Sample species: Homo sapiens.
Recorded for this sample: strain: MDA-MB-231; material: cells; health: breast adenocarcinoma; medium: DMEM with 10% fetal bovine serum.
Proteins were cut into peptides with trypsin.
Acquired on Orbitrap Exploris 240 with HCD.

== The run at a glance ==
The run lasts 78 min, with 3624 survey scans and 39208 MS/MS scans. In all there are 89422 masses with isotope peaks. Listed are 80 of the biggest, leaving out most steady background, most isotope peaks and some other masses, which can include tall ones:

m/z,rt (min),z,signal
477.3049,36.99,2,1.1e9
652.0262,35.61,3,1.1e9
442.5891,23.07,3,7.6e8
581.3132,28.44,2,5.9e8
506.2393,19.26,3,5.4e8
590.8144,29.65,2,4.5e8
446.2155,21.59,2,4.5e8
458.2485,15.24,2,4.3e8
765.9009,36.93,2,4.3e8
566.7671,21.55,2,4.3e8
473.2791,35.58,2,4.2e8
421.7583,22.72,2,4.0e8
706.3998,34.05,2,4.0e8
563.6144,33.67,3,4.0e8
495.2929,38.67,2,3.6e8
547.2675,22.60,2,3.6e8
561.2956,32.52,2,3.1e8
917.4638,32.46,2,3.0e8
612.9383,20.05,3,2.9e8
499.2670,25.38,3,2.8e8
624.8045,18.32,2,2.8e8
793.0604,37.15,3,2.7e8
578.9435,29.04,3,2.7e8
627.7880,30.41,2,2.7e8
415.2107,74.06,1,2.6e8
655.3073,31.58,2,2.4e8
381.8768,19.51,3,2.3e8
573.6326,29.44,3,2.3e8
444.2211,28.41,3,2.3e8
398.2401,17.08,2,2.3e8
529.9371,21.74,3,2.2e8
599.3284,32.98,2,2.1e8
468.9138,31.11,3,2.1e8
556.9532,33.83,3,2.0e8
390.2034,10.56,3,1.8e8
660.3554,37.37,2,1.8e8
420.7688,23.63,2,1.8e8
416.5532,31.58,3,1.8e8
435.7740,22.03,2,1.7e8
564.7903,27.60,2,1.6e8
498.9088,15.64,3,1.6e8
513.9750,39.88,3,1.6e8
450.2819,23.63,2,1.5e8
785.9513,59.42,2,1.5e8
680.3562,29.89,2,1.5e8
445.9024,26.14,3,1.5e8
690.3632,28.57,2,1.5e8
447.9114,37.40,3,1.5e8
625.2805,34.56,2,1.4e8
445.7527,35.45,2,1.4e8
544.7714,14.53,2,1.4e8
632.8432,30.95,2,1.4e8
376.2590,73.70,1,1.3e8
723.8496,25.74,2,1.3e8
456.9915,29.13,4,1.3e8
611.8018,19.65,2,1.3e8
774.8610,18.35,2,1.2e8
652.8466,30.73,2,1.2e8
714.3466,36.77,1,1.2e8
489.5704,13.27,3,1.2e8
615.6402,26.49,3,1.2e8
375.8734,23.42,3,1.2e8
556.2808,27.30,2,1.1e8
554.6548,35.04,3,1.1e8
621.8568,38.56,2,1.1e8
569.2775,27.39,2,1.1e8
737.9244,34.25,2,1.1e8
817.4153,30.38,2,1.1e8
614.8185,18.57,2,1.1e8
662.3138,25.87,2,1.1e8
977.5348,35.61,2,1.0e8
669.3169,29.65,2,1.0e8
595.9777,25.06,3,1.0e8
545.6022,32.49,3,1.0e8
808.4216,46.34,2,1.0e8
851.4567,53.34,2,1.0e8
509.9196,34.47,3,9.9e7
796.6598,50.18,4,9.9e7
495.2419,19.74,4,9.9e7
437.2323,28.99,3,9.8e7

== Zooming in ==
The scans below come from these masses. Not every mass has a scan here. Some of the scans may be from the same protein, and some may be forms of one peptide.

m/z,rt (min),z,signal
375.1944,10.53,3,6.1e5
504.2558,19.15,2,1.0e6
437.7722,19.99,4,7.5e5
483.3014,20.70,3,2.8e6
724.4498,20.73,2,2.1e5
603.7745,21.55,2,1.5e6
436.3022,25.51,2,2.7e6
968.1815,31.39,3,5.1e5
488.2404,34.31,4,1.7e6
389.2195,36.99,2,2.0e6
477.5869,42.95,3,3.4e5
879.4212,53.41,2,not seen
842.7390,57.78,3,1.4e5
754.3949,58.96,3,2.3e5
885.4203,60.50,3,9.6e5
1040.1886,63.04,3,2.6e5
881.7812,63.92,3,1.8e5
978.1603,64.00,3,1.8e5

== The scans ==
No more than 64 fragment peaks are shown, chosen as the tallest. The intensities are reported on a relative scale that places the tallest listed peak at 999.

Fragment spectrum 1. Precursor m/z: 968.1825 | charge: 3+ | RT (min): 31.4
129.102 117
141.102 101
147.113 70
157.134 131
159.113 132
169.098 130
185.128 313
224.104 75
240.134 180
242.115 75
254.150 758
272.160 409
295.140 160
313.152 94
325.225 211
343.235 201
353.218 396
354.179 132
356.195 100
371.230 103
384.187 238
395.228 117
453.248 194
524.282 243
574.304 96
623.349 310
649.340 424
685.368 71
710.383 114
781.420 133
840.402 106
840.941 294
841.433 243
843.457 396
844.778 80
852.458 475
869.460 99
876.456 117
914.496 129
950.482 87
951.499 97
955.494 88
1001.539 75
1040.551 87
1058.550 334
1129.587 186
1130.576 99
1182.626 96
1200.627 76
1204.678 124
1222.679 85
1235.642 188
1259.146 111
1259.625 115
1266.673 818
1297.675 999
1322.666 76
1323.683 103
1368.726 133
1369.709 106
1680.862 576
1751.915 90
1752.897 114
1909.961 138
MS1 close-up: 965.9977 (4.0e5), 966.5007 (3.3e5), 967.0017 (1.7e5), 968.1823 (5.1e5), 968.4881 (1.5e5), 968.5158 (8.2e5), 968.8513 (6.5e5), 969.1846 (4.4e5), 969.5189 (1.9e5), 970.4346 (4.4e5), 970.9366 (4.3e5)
Peptide: LASVPAGGAVAVSAAPGSAAPAAGSAPAAAEEKK
ID confidence: very strong, 99%
Labelled peaks:
147.113,y1+
843.457,y8+
914.496,y9+
1001.539,y10+
1058.550,y11+
1129.587,y12+
1200.627,y13+
1297.675,y14+
649.340,y14++
1368.726,y15+
1680.862,y19+
840.941,y19++
1751.915,y20+
876.456,y20++
1909.961,y22+
955.494,y22++
1040.551,y24++
1182.626,y28++
1266.673,y30++
185.128,b2+
272.160,b3+
371.230,b4+
1222.679,b15+
129.102,y1-H2O+
254.150,b3-H2O+
353.218,b4-H2O+
1204.678,b15-H2O+
1369.709,b33-H2O++
157.134,a2+
343.235,a4+
141.102,int PA-CO
169.098,int PA
224.104,int PGS-H2O
240.134,int AAP
242.115,int PGS
313.152,int APGS
354.179,int PAGGA
384.187,int PGSAA
453.248,int PAGGAV

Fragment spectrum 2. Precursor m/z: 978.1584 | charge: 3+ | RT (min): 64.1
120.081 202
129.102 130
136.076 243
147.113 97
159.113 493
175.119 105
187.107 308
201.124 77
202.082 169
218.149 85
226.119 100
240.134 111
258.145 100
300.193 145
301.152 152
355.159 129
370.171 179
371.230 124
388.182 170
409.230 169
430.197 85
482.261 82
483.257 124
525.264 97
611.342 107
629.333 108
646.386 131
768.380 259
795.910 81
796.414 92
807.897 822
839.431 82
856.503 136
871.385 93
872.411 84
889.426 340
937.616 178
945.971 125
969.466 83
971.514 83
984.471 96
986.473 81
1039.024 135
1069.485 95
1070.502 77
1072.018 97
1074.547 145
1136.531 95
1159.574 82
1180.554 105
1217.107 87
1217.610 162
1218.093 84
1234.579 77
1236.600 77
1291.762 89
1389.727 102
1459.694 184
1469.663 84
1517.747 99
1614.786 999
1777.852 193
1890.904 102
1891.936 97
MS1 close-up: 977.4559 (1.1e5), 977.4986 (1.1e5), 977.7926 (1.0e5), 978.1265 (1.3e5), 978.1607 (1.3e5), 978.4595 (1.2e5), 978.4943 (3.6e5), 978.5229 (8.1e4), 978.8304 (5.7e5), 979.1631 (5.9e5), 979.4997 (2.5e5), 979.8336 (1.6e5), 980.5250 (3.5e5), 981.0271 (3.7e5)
Peptide: LPDTALPTLQNGAAVTDLAWDPFDPHR picked at isotope +1
ID confidence: weak, 45%
Next best: LPDTALPTLQN(+0.98)GAAVTDLAWDPFDPHR (weak, 45%)
Labelled peaks, taking the likeliest candidate:
175.119,y1+
409.230,y3+
768.380,y6+
1069.485,y8+
1217.610,y22++
611.342,b6+
120.081,imm. F

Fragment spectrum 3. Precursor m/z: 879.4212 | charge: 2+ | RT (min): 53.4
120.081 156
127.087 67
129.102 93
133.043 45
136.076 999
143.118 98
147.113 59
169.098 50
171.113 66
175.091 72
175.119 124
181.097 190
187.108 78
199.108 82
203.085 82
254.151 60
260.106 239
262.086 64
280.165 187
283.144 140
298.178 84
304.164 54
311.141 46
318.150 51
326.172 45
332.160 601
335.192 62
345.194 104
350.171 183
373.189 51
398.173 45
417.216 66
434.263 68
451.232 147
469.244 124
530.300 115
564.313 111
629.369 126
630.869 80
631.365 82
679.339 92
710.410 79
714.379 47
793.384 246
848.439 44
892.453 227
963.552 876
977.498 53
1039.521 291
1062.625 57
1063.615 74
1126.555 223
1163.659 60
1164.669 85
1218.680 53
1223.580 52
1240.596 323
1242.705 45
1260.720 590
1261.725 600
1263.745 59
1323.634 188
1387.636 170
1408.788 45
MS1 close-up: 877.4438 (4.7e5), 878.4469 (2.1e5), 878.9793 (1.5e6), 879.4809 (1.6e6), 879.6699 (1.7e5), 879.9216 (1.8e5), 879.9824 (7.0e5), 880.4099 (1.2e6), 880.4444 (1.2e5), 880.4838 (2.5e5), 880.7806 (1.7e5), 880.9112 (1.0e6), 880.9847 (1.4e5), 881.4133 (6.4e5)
Peptide: AMGIMNSFLNDIFER
ID confidence: strong, 90%
Labelled peaks:
175.119,y1+
304.164,y2+
451.232,y3+
564.313,y4+
679.339,y5+
793.384,y6+
203.085,b2+
260.106,b3+
373.189,b4+
175.091,a2+
345.194,a4+
120.081,imm. F

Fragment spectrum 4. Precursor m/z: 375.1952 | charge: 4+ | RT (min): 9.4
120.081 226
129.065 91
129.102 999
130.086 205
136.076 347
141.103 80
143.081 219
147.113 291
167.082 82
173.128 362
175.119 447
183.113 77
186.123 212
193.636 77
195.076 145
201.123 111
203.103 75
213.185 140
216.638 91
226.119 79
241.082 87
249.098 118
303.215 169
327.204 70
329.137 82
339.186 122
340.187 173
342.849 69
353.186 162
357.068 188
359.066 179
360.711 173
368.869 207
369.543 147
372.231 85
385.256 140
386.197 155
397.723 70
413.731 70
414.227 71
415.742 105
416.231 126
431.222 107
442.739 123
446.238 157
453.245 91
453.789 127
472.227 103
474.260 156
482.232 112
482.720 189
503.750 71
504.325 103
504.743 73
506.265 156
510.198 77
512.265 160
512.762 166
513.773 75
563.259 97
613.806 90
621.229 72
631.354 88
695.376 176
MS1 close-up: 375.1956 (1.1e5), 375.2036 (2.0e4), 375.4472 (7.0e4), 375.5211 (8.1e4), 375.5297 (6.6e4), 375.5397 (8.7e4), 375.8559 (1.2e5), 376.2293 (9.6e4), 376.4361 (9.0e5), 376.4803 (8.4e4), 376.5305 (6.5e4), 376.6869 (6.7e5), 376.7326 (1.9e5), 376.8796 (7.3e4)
Peptide: TVAAESHEKVPSSR
ID confidence: strong, 90%
Labelled peaks:
175.119,y1+
446.238,y4+
513.773,y9++
342.849,y9+++
613.806,y11++
201.123,b2+
183.113,b2-H2O+
173.128,a2+

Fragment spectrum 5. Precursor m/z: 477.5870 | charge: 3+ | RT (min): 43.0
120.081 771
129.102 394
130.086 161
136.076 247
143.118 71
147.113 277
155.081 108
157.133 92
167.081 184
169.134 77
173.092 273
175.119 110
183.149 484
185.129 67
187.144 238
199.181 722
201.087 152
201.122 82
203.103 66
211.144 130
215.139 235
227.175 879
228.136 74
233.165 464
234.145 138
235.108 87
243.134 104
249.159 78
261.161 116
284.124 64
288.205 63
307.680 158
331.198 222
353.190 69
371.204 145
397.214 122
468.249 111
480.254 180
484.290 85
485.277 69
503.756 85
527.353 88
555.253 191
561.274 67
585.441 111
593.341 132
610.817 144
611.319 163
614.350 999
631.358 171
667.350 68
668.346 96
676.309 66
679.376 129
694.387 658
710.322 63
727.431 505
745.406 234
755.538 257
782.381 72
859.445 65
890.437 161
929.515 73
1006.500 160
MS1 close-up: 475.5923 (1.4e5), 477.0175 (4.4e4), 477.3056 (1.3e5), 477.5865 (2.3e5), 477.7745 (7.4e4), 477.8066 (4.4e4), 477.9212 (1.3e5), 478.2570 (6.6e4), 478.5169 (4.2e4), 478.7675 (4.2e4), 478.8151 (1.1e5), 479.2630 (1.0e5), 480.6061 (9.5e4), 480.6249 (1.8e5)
Peptide: QMLEALNFLHSK
ID confidence: very strong, 99%
Labelled peaks:
147.113,y1+
234.145,y2+
371.204,y3+
484.290,y4+
631.358,y5+
745.406,y6+
929.515,y8+
129.102,y1-H2O+
130.086,y1-NH3+
353.190,y3-H2O+
555.253,b5-H2O+
668.346,b6-H2O+
782.381,b7-H2O+
120.081,imm. F

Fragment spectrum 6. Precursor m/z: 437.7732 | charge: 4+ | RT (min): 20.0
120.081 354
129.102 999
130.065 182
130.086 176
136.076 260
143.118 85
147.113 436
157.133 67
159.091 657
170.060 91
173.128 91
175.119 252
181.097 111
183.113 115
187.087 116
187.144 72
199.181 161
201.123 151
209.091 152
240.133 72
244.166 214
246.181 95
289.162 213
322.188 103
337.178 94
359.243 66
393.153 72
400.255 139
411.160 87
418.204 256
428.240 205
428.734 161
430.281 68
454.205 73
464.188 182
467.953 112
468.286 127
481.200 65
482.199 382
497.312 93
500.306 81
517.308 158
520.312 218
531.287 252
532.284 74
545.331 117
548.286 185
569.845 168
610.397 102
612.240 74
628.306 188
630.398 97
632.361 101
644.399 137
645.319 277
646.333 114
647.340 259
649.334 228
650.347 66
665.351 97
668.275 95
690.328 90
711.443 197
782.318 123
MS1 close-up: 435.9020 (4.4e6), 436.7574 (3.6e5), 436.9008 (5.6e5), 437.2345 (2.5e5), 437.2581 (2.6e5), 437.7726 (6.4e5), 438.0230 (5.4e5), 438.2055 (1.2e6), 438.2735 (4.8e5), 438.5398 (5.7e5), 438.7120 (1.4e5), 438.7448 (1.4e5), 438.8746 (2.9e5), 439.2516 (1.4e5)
Peptide: ATKVPLVAEKPLKEPK
ID confidence: strong, 90%
Labelled peaks:
147.113,y1+
244.166,y2+
711.443,y6+
520.312,y9++
569.845,y10++
400.255,b4+
497.312,b5+
610.397,b6+
129.102,y1-H2O+
130.086,y1-NH3+
Probable co-eluting peptide: HGESAWNLENR (3+, m/z 438.21): y1+ 175.119, y2+ 289.162, b4+ 411.160, y3+ 418.204, b5+ 482.199, y4+ 531.287, b6+ 668.275, b7+ 782.318

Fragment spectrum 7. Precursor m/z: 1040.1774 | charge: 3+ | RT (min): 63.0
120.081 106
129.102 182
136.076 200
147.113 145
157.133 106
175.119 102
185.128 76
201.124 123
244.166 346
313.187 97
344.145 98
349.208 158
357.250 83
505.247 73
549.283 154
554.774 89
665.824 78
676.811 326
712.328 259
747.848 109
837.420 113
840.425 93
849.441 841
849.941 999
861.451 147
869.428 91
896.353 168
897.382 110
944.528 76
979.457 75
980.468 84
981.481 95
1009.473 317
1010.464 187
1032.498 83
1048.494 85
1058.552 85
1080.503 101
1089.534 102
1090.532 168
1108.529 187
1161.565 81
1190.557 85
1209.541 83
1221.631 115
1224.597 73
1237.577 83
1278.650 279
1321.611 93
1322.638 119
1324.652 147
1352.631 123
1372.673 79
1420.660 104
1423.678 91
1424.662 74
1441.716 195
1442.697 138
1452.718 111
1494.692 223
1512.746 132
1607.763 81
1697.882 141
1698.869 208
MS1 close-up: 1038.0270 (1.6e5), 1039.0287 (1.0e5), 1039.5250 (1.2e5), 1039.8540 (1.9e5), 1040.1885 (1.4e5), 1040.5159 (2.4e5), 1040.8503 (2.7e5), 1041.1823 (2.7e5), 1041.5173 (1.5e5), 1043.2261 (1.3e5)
Peptide: AIQPDAGYYNDLVPPIGMLNNPMNAVTTK picked at isotope +1
ID confidence: very weak, 30%
Next best: AIQPDAGYYNDLVPPIGMLN(+0.98)NPMNAVTTK (very weak, 25%); AIQPDAGYYNDLVPPIGMLNN(+0.98)PMNAVTTK (very weak, 20%); something unlisted (very weak, 25%)
Labelled peaks, taking the likeliest candidate:
147.113,y1+
349.208,y3+
861.451,y8+
1089.534,y10+
1697.882,y16+
849.441,y16++
185.128,b2+
313.187,b3+
979.457,b9+
1321.611,b12+
1420.660,b13+
129.102,y1-H2O+
1372.673,y13-H2O+
840.425,y16-H2O++
1224.597,y22-NH3++
157.133,a2+
136.076,imm. Y
849.941,y16++ iso1
980.468,b9+ iso1
1090.532,y10+ iso1

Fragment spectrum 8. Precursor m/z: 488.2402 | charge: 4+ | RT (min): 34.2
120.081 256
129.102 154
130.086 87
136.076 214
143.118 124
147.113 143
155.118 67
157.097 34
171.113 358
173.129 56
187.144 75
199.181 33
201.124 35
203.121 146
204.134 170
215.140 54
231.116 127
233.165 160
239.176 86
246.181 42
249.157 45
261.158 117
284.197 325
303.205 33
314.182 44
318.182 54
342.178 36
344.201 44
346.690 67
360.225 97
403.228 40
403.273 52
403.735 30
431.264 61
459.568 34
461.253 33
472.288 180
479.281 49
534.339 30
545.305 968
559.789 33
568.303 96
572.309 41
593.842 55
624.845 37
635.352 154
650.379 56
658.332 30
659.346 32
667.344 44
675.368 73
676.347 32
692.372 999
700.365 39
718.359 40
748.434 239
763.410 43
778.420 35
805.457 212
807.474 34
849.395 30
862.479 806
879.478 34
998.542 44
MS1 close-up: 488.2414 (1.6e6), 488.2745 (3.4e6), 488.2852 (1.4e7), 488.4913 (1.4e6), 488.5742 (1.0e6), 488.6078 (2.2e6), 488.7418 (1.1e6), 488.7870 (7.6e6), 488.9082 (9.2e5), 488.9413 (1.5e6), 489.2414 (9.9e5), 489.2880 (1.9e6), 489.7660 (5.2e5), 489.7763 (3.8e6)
Peptide: AVTASNDEEDLLIAGEFR
ID confidence: weak, 40%
Next best: M(+15.99)EEMGNRIEDLQKNVK (very weak, 5%); something unlisted (weak, 55%)
Another sequence also explains some of the peaks.
Labelled peaks, taking the likeliest candidate:
692.372,y6+
346.690,y6++
805.457,y7+
403.228,y7++
171.113,b2+
143.118,a2+
120.081,imm. F

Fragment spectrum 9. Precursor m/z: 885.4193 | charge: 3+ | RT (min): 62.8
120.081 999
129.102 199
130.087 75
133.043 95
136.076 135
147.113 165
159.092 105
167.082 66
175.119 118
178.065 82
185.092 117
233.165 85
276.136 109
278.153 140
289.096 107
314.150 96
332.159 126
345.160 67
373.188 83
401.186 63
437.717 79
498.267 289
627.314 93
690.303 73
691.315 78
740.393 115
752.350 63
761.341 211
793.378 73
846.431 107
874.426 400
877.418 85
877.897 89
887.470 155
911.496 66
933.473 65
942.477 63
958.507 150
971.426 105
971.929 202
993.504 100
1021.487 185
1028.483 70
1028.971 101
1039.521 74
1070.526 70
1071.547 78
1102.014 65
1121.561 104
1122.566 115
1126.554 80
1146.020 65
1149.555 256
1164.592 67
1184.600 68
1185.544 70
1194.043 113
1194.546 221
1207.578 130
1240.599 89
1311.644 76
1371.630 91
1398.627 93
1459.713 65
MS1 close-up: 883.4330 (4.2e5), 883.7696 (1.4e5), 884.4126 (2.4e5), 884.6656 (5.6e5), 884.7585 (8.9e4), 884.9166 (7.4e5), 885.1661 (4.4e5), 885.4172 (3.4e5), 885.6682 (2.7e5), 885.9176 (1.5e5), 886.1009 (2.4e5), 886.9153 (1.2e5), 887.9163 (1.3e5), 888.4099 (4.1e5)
Peptide: EAYKTLSSLYSEMQKM(+15.99)NELENK picked at isotope +2
ID confidence: weak, 50%
Next best: GERGPDGPPGFPGQPGSHGRDGHAGEK picked at isotope +1 (very weak, 10%); something unlisted (weak, 40%)
Another sequence also explains some of the peaks.
Labelled peaks, taking the likeliest candidate:
147.113,y1+
1021.487,y8+
1149.555,y9+
752.350,b13++
129.102,y1-H2O+
130.087,y1-NH3+
877.897,y14-H2O++
136.076,imm. Y

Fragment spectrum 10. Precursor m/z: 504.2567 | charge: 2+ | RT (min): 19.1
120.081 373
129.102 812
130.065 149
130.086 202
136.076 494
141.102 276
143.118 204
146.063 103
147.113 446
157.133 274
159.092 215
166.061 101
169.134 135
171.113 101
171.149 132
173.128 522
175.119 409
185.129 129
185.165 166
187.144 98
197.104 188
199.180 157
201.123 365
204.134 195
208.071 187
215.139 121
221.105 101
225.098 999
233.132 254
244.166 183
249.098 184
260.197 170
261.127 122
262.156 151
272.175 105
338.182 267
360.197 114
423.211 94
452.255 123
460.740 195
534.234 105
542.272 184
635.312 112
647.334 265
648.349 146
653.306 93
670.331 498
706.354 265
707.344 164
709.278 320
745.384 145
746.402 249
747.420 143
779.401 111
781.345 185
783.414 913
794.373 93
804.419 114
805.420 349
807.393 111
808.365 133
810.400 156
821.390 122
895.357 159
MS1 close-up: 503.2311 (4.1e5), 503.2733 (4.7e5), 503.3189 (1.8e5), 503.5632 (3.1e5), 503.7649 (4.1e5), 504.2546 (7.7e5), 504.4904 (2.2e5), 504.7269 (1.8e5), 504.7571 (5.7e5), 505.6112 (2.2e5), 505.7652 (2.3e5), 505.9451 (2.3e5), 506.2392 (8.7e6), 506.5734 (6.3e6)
Peptide: SHLQYFGR
ID confidence: very strong, 99%
Labelled peaks:
175.119,y1+
542.272,y4+
670.331,y5+
783.414,y6+
460.740,y7++
225.098,b2+
338.182,b3+
653.306,y5-NH3+
197.104,a2+
120.081,imm. F
136.076,imm. Y

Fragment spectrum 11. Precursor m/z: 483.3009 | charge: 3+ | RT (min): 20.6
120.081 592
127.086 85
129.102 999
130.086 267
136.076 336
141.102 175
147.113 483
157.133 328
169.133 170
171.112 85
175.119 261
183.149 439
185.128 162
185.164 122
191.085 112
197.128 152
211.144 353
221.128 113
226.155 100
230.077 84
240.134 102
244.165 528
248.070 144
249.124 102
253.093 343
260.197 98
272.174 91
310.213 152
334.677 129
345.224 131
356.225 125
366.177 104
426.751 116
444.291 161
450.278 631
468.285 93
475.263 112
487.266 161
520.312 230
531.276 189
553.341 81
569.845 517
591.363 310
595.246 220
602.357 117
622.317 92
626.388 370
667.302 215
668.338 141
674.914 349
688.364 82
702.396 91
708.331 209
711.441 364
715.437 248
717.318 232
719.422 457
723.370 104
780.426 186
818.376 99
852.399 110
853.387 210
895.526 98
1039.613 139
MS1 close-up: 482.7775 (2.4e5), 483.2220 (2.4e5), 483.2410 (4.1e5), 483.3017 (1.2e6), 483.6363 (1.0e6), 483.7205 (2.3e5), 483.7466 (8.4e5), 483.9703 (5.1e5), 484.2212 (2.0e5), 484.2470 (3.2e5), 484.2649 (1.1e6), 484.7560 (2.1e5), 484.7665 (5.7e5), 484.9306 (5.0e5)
Compared with scan 6, the neutral mass is about 300.18 Da lighter. Recurring here: that scan's y1+, y2+, y6+, y9++ and y10++. Shifted by that mass: that scan's b5+ to 197.128 (b2+ here), b6+ to 310.213 (b3+ here).
Peptide: VPLVAEKPLKEPK
ID confidence: very strong, 99%
Labelled peaks:
147.113,y1+
244.165,y2+
711.441,y6+
356.225,y6++
1039.613,y9+
520.312,y9++
569.845,y10++
626.388,y11++
674.914,y12++
450.278,y12+++
197.128,b2+
310.213,b3+
129.102,y1-H2O+
130.086,y1-NH3+
226.155,y2-H2O+
169.133,a2+
468.285,int EKPL
Probable co-eluting peptide: SC(+57.02)QFVAVR (2+, m/z 483.75): y1+ 175.119, b2+ 248.070, y3+ 345.224, y4+ 444.291, y5+ 591.363, y6+ 719.422

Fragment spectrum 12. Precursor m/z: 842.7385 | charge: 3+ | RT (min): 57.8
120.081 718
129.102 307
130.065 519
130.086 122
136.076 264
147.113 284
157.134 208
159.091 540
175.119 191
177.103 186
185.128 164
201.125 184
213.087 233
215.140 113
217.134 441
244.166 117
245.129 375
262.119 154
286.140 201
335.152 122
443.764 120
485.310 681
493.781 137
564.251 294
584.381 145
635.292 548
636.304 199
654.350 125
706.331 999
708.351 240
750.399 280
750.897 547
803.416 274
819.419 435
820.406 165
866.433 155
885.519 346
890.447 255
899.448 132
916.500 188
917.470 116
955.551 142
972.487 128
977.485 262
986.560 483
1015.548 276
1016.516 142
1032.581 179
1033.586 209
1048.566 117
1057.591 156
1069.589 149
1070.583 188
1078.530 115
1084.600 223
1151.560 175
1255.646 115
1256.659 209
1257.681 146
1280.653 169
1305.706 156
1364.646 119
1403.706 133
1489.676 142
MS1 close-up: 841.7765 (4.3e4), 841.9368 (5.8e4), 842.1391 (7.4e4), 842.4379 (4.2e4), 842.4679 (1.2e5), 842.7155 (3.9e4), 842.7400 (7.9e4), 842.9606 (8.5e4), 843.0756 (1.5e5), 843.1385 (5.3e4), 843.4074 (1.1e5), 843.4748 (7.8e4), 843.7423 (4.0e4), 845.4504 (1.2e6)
Peptide: GDLPDPIGTGLDPDWSAIAATQC(+57.02)R
ID confidence: very strong, 99%
Labelled peaks:
175.119,y1+
335.152,y2+
564.251,y4+
635.292,y5+
706.331,y6+
819.419,y7+
890.447,y8+
977.485,y9+
286.140,b3+
708.351,b7+
866.433,b9+
1151.560,b12+
159.091,imm. W
Probable co-eluting peptide: ALPFWNEEIVPQIK (2+, m/z 842.46): y1+ 147.113, b2+ 185.128, y4+ 485.310, y5+ 584.381, y8+ 955.551, y9+ 1069.589

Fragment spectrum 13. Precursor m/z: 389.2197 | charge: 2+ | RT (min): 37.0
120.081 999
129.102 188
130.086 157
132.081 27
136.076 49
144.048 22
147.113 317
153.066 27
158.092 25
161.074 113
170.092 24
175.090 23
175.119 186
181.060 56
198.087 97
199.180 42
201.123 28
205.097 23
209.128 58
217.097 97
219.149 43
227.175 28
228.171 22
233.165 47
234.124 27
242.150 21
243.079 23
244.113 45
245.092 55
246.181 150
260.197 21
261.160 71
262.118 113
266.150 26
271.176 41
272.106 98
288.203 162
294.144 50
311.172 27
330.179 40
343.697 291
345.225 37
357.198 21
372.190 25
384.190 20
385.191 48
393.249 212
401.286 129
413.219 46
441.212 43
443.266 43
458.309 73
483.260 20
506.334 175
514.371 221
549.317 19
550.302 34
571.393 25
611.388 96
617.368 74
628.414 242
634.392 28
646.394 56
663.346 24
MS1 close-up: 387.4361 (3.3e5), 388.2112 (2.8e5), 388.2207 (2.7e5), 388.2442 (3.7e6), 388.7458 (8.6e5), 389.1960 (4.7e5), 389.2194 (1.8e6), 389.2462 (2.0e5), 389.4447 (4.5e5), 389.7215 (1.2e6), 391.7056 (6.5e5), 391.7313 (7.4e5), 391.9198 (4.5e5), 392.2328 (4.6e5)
Peptide: KANSMVK
ID confidence: weak, 55%
Next best: something unlisted (weak, 45%)
Labelled peaks:
147.113,y1+
246.181,y2+
129.102,y1-H2O+
130.086,y1-NH3+
228.171,y2-H2O+
384.190,b4-NH3+

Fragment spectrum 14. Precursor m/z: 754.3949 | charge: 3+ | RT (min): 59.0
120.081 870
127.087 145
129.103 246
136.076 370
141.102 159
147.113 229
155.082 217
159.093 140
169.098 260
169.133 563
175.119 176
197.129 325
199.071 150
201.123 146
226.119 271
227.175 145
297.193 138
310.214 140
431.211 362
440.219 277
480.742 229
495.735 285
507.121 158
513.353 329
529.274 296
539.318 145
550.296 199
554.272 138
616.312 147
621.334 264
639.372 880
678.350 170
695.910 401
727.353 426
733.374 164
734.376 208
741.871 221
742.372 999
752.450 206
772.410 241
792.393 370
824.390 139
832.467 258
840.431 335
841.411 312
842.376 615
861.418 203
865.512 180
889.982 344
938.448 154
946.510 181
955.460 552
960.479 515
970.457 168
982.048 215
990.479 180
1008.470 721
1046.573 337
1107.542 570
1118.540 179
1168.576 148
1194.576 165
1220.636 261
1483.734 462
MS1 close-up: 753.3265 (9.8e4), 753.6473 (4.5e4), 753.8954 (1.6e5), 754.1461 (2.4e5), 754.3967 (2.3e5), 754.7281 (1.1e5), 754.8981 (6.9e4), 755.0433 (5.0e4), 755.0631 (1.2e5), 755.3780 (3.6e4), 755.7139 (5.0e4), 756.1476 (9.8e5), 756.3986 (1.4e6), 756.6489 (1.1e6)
Peptide: SPQLILVNMASFPEC(+57.02)TAAAIK
ID confidence: strong, 90%
Labelled peaks:
147.113,y1+
734.376,y7+
960.479,y9+
480.742,y9++
1107.542,y10+
554.272,y10++
1194.576,y11+
539.318,b5+
865.512,b8+
129.103,y1-H2O+
120.081,imm. F

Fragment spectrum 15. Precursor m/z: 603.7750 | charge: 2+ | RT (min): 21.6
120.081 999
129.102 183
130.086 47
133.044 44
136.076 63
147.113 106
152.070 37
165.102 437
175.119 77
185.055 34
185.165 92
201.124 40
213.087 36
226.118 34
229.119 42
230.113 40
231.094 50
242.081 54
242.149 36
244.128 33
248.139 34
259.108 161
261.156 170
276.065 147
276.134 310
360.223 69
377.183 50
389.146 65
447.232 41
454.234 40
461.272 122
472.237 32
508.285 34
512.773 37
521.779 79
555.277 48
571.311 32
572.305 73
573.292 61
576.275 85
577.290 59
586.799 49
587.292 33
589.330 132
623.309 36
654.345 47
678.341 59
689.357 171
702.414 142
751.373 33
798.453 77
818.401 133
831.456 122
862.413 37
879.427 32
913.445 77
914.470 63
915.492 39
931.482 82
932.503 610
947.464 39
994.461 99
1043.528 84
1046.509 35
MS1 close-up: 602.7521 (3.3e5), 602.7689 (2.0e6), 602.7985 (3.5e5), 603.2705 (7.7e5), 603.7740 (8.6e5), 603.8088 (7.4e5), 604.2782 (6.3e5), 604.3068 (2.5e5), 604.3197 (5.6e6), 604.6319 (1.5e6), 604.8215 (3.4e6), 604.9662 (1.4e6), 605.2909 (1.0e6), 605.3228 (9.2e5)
Peptide: C(+57.02)DLELETNGR
ID confidence: strong, 90%
Labelled peaks:
175.119,y1+
447.232,y4+
576.275,y5+
689.357,y6+
818.401,y7+
931.482,y8+
1046.509,y9+
276.065,b2+
389.146,b3+
133.044,a1+

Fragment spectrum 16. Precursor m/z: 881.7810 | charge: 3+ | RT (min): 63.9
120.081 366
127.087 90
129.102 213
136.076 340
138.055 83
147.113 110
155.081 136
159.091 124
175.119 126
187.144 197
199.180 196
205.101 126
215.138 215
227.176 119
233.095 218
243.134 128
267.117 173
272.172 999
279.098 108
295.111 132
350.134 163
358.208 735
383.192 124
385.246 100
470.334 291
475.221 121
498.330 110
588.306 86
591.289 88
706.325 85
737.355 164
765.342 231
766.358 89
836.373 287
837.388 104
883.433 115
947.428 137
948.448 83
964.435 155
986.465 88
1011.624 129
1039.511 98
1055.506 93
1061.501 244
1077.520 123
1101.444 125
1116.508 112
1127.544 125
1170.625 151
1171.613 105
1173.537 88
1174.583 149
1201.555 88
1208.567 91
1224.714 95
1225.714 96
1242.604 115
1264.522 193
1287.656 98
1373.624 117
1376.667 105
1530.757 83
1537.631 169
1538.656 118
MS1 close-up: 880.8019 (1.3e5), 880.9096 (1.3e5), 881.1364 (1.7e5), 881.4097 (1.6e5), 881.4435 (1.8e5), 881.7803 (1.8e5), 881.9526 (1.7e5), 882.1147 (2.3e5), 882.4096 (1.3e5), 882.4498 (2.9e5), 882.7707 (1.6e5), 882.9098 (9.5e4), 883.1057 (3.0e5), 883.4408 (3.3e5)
Peptide: TLLGIIDC(+57.02)VQGPPAMLQAYEDPGGK
ID confidence: very strong, 99%
Labelled peaks:
147.113,y1+
358.208,y4+
765.342,y7+
836.373,y8+
964.435,y9+
1077.520,y10+
1208.567,y11+
1376.667,y13+
737.355,y14++
215.138,b2+
385.246,b4+
498.330,b5+
1170.625,b11+
129.102,y1-H2O+
187.144,a2+
470.334,a5+
136.076,imm. Y
Probable co-eluting peptide: TMLELINQLDGFDPR (2+, m/z 881.45): y1+ 175.119, b2+ 233.095, y2+ 272.172, b4+ 475.221, b5+ 588.306, y5+ 591.289, y9+ 1061.501, y10+ 1174.583

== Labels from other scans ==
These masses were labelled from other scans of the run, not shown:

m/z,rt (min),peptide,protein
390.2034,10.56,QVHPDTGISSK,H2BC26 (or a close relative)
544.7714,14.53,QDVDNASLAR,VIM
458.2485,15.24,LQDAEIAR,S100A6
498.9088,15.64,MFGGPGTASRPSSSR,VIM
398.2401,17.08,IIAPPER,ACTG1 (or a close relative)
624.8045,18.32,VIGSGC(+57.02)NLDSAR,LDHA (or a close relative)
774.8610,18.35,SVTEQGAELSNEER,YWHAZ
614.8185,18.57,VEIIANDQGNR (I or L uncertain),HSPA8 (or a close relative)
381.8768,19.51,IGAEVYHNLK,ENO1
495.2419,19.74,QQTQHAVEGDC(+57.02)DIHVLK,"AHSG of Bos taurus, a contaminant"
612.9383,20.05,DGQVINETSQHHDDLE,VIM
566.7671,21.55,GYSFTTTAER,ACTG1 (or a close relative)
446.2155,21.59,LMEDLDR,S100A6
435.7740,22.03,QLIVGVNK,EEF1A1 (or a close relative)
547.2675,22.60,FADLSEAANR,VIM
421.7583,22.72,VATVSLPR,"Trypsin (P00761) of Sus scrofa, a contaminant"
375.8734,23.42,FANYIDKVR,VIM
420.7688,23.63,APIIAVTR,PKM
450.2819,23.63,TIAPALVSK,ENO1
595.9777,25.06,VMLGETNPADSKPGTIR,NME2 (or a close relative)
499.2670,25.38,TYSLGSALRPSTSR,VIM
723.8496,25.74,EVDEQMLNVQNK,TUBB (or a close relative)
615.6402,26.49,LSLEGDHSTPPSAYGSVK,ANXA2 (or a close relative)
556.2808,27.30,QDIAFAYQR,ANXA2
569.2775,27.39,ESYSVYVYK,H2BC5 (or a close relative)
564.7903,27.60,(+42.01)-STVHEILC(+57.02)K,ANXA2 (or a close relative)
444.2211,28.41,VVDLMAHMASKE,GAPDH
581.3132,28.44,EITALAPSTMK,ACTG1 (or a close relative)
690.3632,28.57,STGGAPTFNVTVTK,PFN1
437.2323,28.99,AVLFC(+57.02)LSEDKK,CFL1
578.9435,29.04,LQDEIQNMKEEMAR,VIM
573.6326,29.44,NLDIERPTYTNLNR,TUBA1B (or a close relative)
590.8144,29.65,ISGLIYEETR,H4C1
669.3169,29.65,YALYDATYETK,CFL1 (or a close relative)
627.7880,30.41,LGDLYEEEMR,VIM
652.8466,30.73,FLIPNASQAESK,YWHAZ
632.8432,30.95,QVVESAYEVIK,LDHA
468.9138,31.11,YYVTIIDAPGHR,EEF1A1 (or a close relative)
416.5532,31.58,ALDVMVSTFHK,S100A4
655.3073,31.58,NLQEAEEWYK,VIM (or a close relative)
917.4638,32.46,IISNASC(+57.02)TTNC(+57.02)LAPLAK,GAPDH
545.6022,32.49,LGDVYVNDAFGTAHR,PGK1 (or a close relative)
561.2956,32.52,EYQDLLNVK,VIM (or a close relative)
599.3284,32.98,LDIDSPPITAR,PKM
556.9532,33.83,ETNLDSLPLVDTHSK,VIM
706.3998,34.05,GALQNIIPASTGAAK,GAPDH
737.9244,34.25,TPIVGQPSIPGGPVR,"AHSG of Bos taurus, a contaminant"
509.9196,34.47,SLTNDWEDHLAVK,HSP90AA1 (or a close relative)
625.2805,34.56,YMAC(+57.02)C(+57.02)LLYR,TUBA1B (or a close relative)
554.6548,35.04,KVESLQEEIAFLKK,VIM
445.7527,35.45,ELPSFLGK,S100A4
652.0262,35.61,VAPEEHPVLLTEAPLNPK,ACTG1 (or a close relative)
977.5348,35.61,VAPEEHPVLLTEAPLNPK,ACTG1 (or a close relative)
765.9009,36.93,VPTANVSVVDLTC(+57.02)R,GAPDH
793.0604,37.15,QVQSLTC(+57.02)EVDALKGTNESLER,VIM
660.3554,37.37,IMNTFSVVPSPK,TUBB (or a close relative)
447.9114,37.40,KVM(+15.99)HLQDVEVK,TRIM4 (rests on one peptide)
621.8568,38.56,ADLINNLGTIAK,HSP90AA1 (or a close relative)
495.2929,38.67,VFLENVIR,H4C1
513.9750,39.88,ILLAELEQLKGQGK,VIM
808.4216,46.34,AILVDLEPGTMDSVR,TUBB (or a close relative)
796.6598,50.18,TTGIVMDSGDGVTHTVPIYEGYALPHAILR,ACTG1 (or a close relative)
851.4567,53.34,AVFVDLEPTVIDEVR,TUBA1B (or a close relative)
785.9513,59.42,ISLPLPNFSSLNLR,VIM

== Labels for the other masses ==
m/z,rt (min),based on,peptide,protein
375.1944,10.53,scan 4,TVAAESHEKVPSSR,MYO9B
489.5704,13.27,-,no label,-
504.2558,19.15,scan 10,SHLQYFGR,ITGA2
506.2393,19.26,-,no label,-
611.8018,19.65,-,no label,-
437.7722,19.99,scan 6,ATKVPLVAEKPLKEPK,GARS1
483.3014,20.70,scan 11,VPLVAEKPLKEPK,GARS1
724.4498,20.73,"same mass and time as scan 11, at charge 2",VPLVAEKPLKEPK,GARS1
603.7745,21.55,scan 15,C(+57.02)DLELETNGR,TGM2
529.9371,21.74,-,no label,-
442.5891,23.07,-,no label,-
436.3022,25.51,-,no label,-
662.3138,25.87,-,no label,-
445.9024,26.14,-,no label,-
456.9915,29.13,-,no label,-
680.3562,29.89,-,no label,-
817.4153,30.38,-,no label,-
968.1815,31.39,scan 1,LASVPAGGAVAVSAAPGSAAPAAGSAPAAAEEKK,RPLP2
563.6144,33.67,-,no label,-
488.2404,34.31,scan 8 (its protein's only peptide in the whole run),AVTASNDEEDLLIAGEFR (only a guess),"COBL, if the peptide is right (rests on one peptide)"
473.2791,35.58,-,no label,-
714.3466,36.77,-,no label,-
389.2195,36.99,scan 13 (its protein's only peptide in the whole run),KANSMVK (uncertain),"KMT2A, if the peptide is right (rests on one peptide)"
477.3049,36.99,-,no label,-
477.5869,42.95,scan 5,QMLEALNFLHSK,STK10
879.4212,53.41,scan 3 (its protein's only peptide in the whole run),AMGIMNSFLNDIFER,H2BC20P (or a close relative) (rests on one peptide)
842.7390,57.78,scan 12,GDLPDPIGTGLDPDWSAIAATQC(+57.02)R,ITPR3
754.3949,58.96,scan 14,SPQLILVNMASFPEC(+57.02)TAAAIK,MRRF
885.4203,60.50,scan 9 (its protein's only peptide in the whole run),EAYKTLSSLYSEMQKM(+15.99)NELENK picked at isotope +2 (only a guess),"OSTM1, if the peptide is right (rests on one peptide)"
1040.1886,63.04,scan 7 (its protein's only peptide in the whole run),AIQPDAGYYNDLVPPIGMLNNPMNAVTTK picked at isotope +1 (only a guess),"WDR33, if the peptide is right (rests on one peptide)"
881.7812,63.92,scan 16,TLLGIIDC(+57.02)VQGPPAMLQAYEDPGGK,ITPR3
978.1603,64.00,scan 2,LPDTALPTLQNGAAVTDLAWDPFDPHR picked at isotope +1 (modification uncertain),CORO7
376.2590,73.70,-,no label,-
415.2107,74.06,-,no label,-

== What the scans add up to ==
- Scans 6 and 11: 2 peptides of Glycine--tRNA ligase (GARS1, P41250). These scans cover residues 475-490 of its 739 residues.
- Scans 12 and 16: 2 peptides of Inositol 1,4,5-trisphosphate-gated calcium channel ITPR3 (ITPR3, Q14573). These scans cover residues 887-911 and 1704-1727 of its 2671 residues.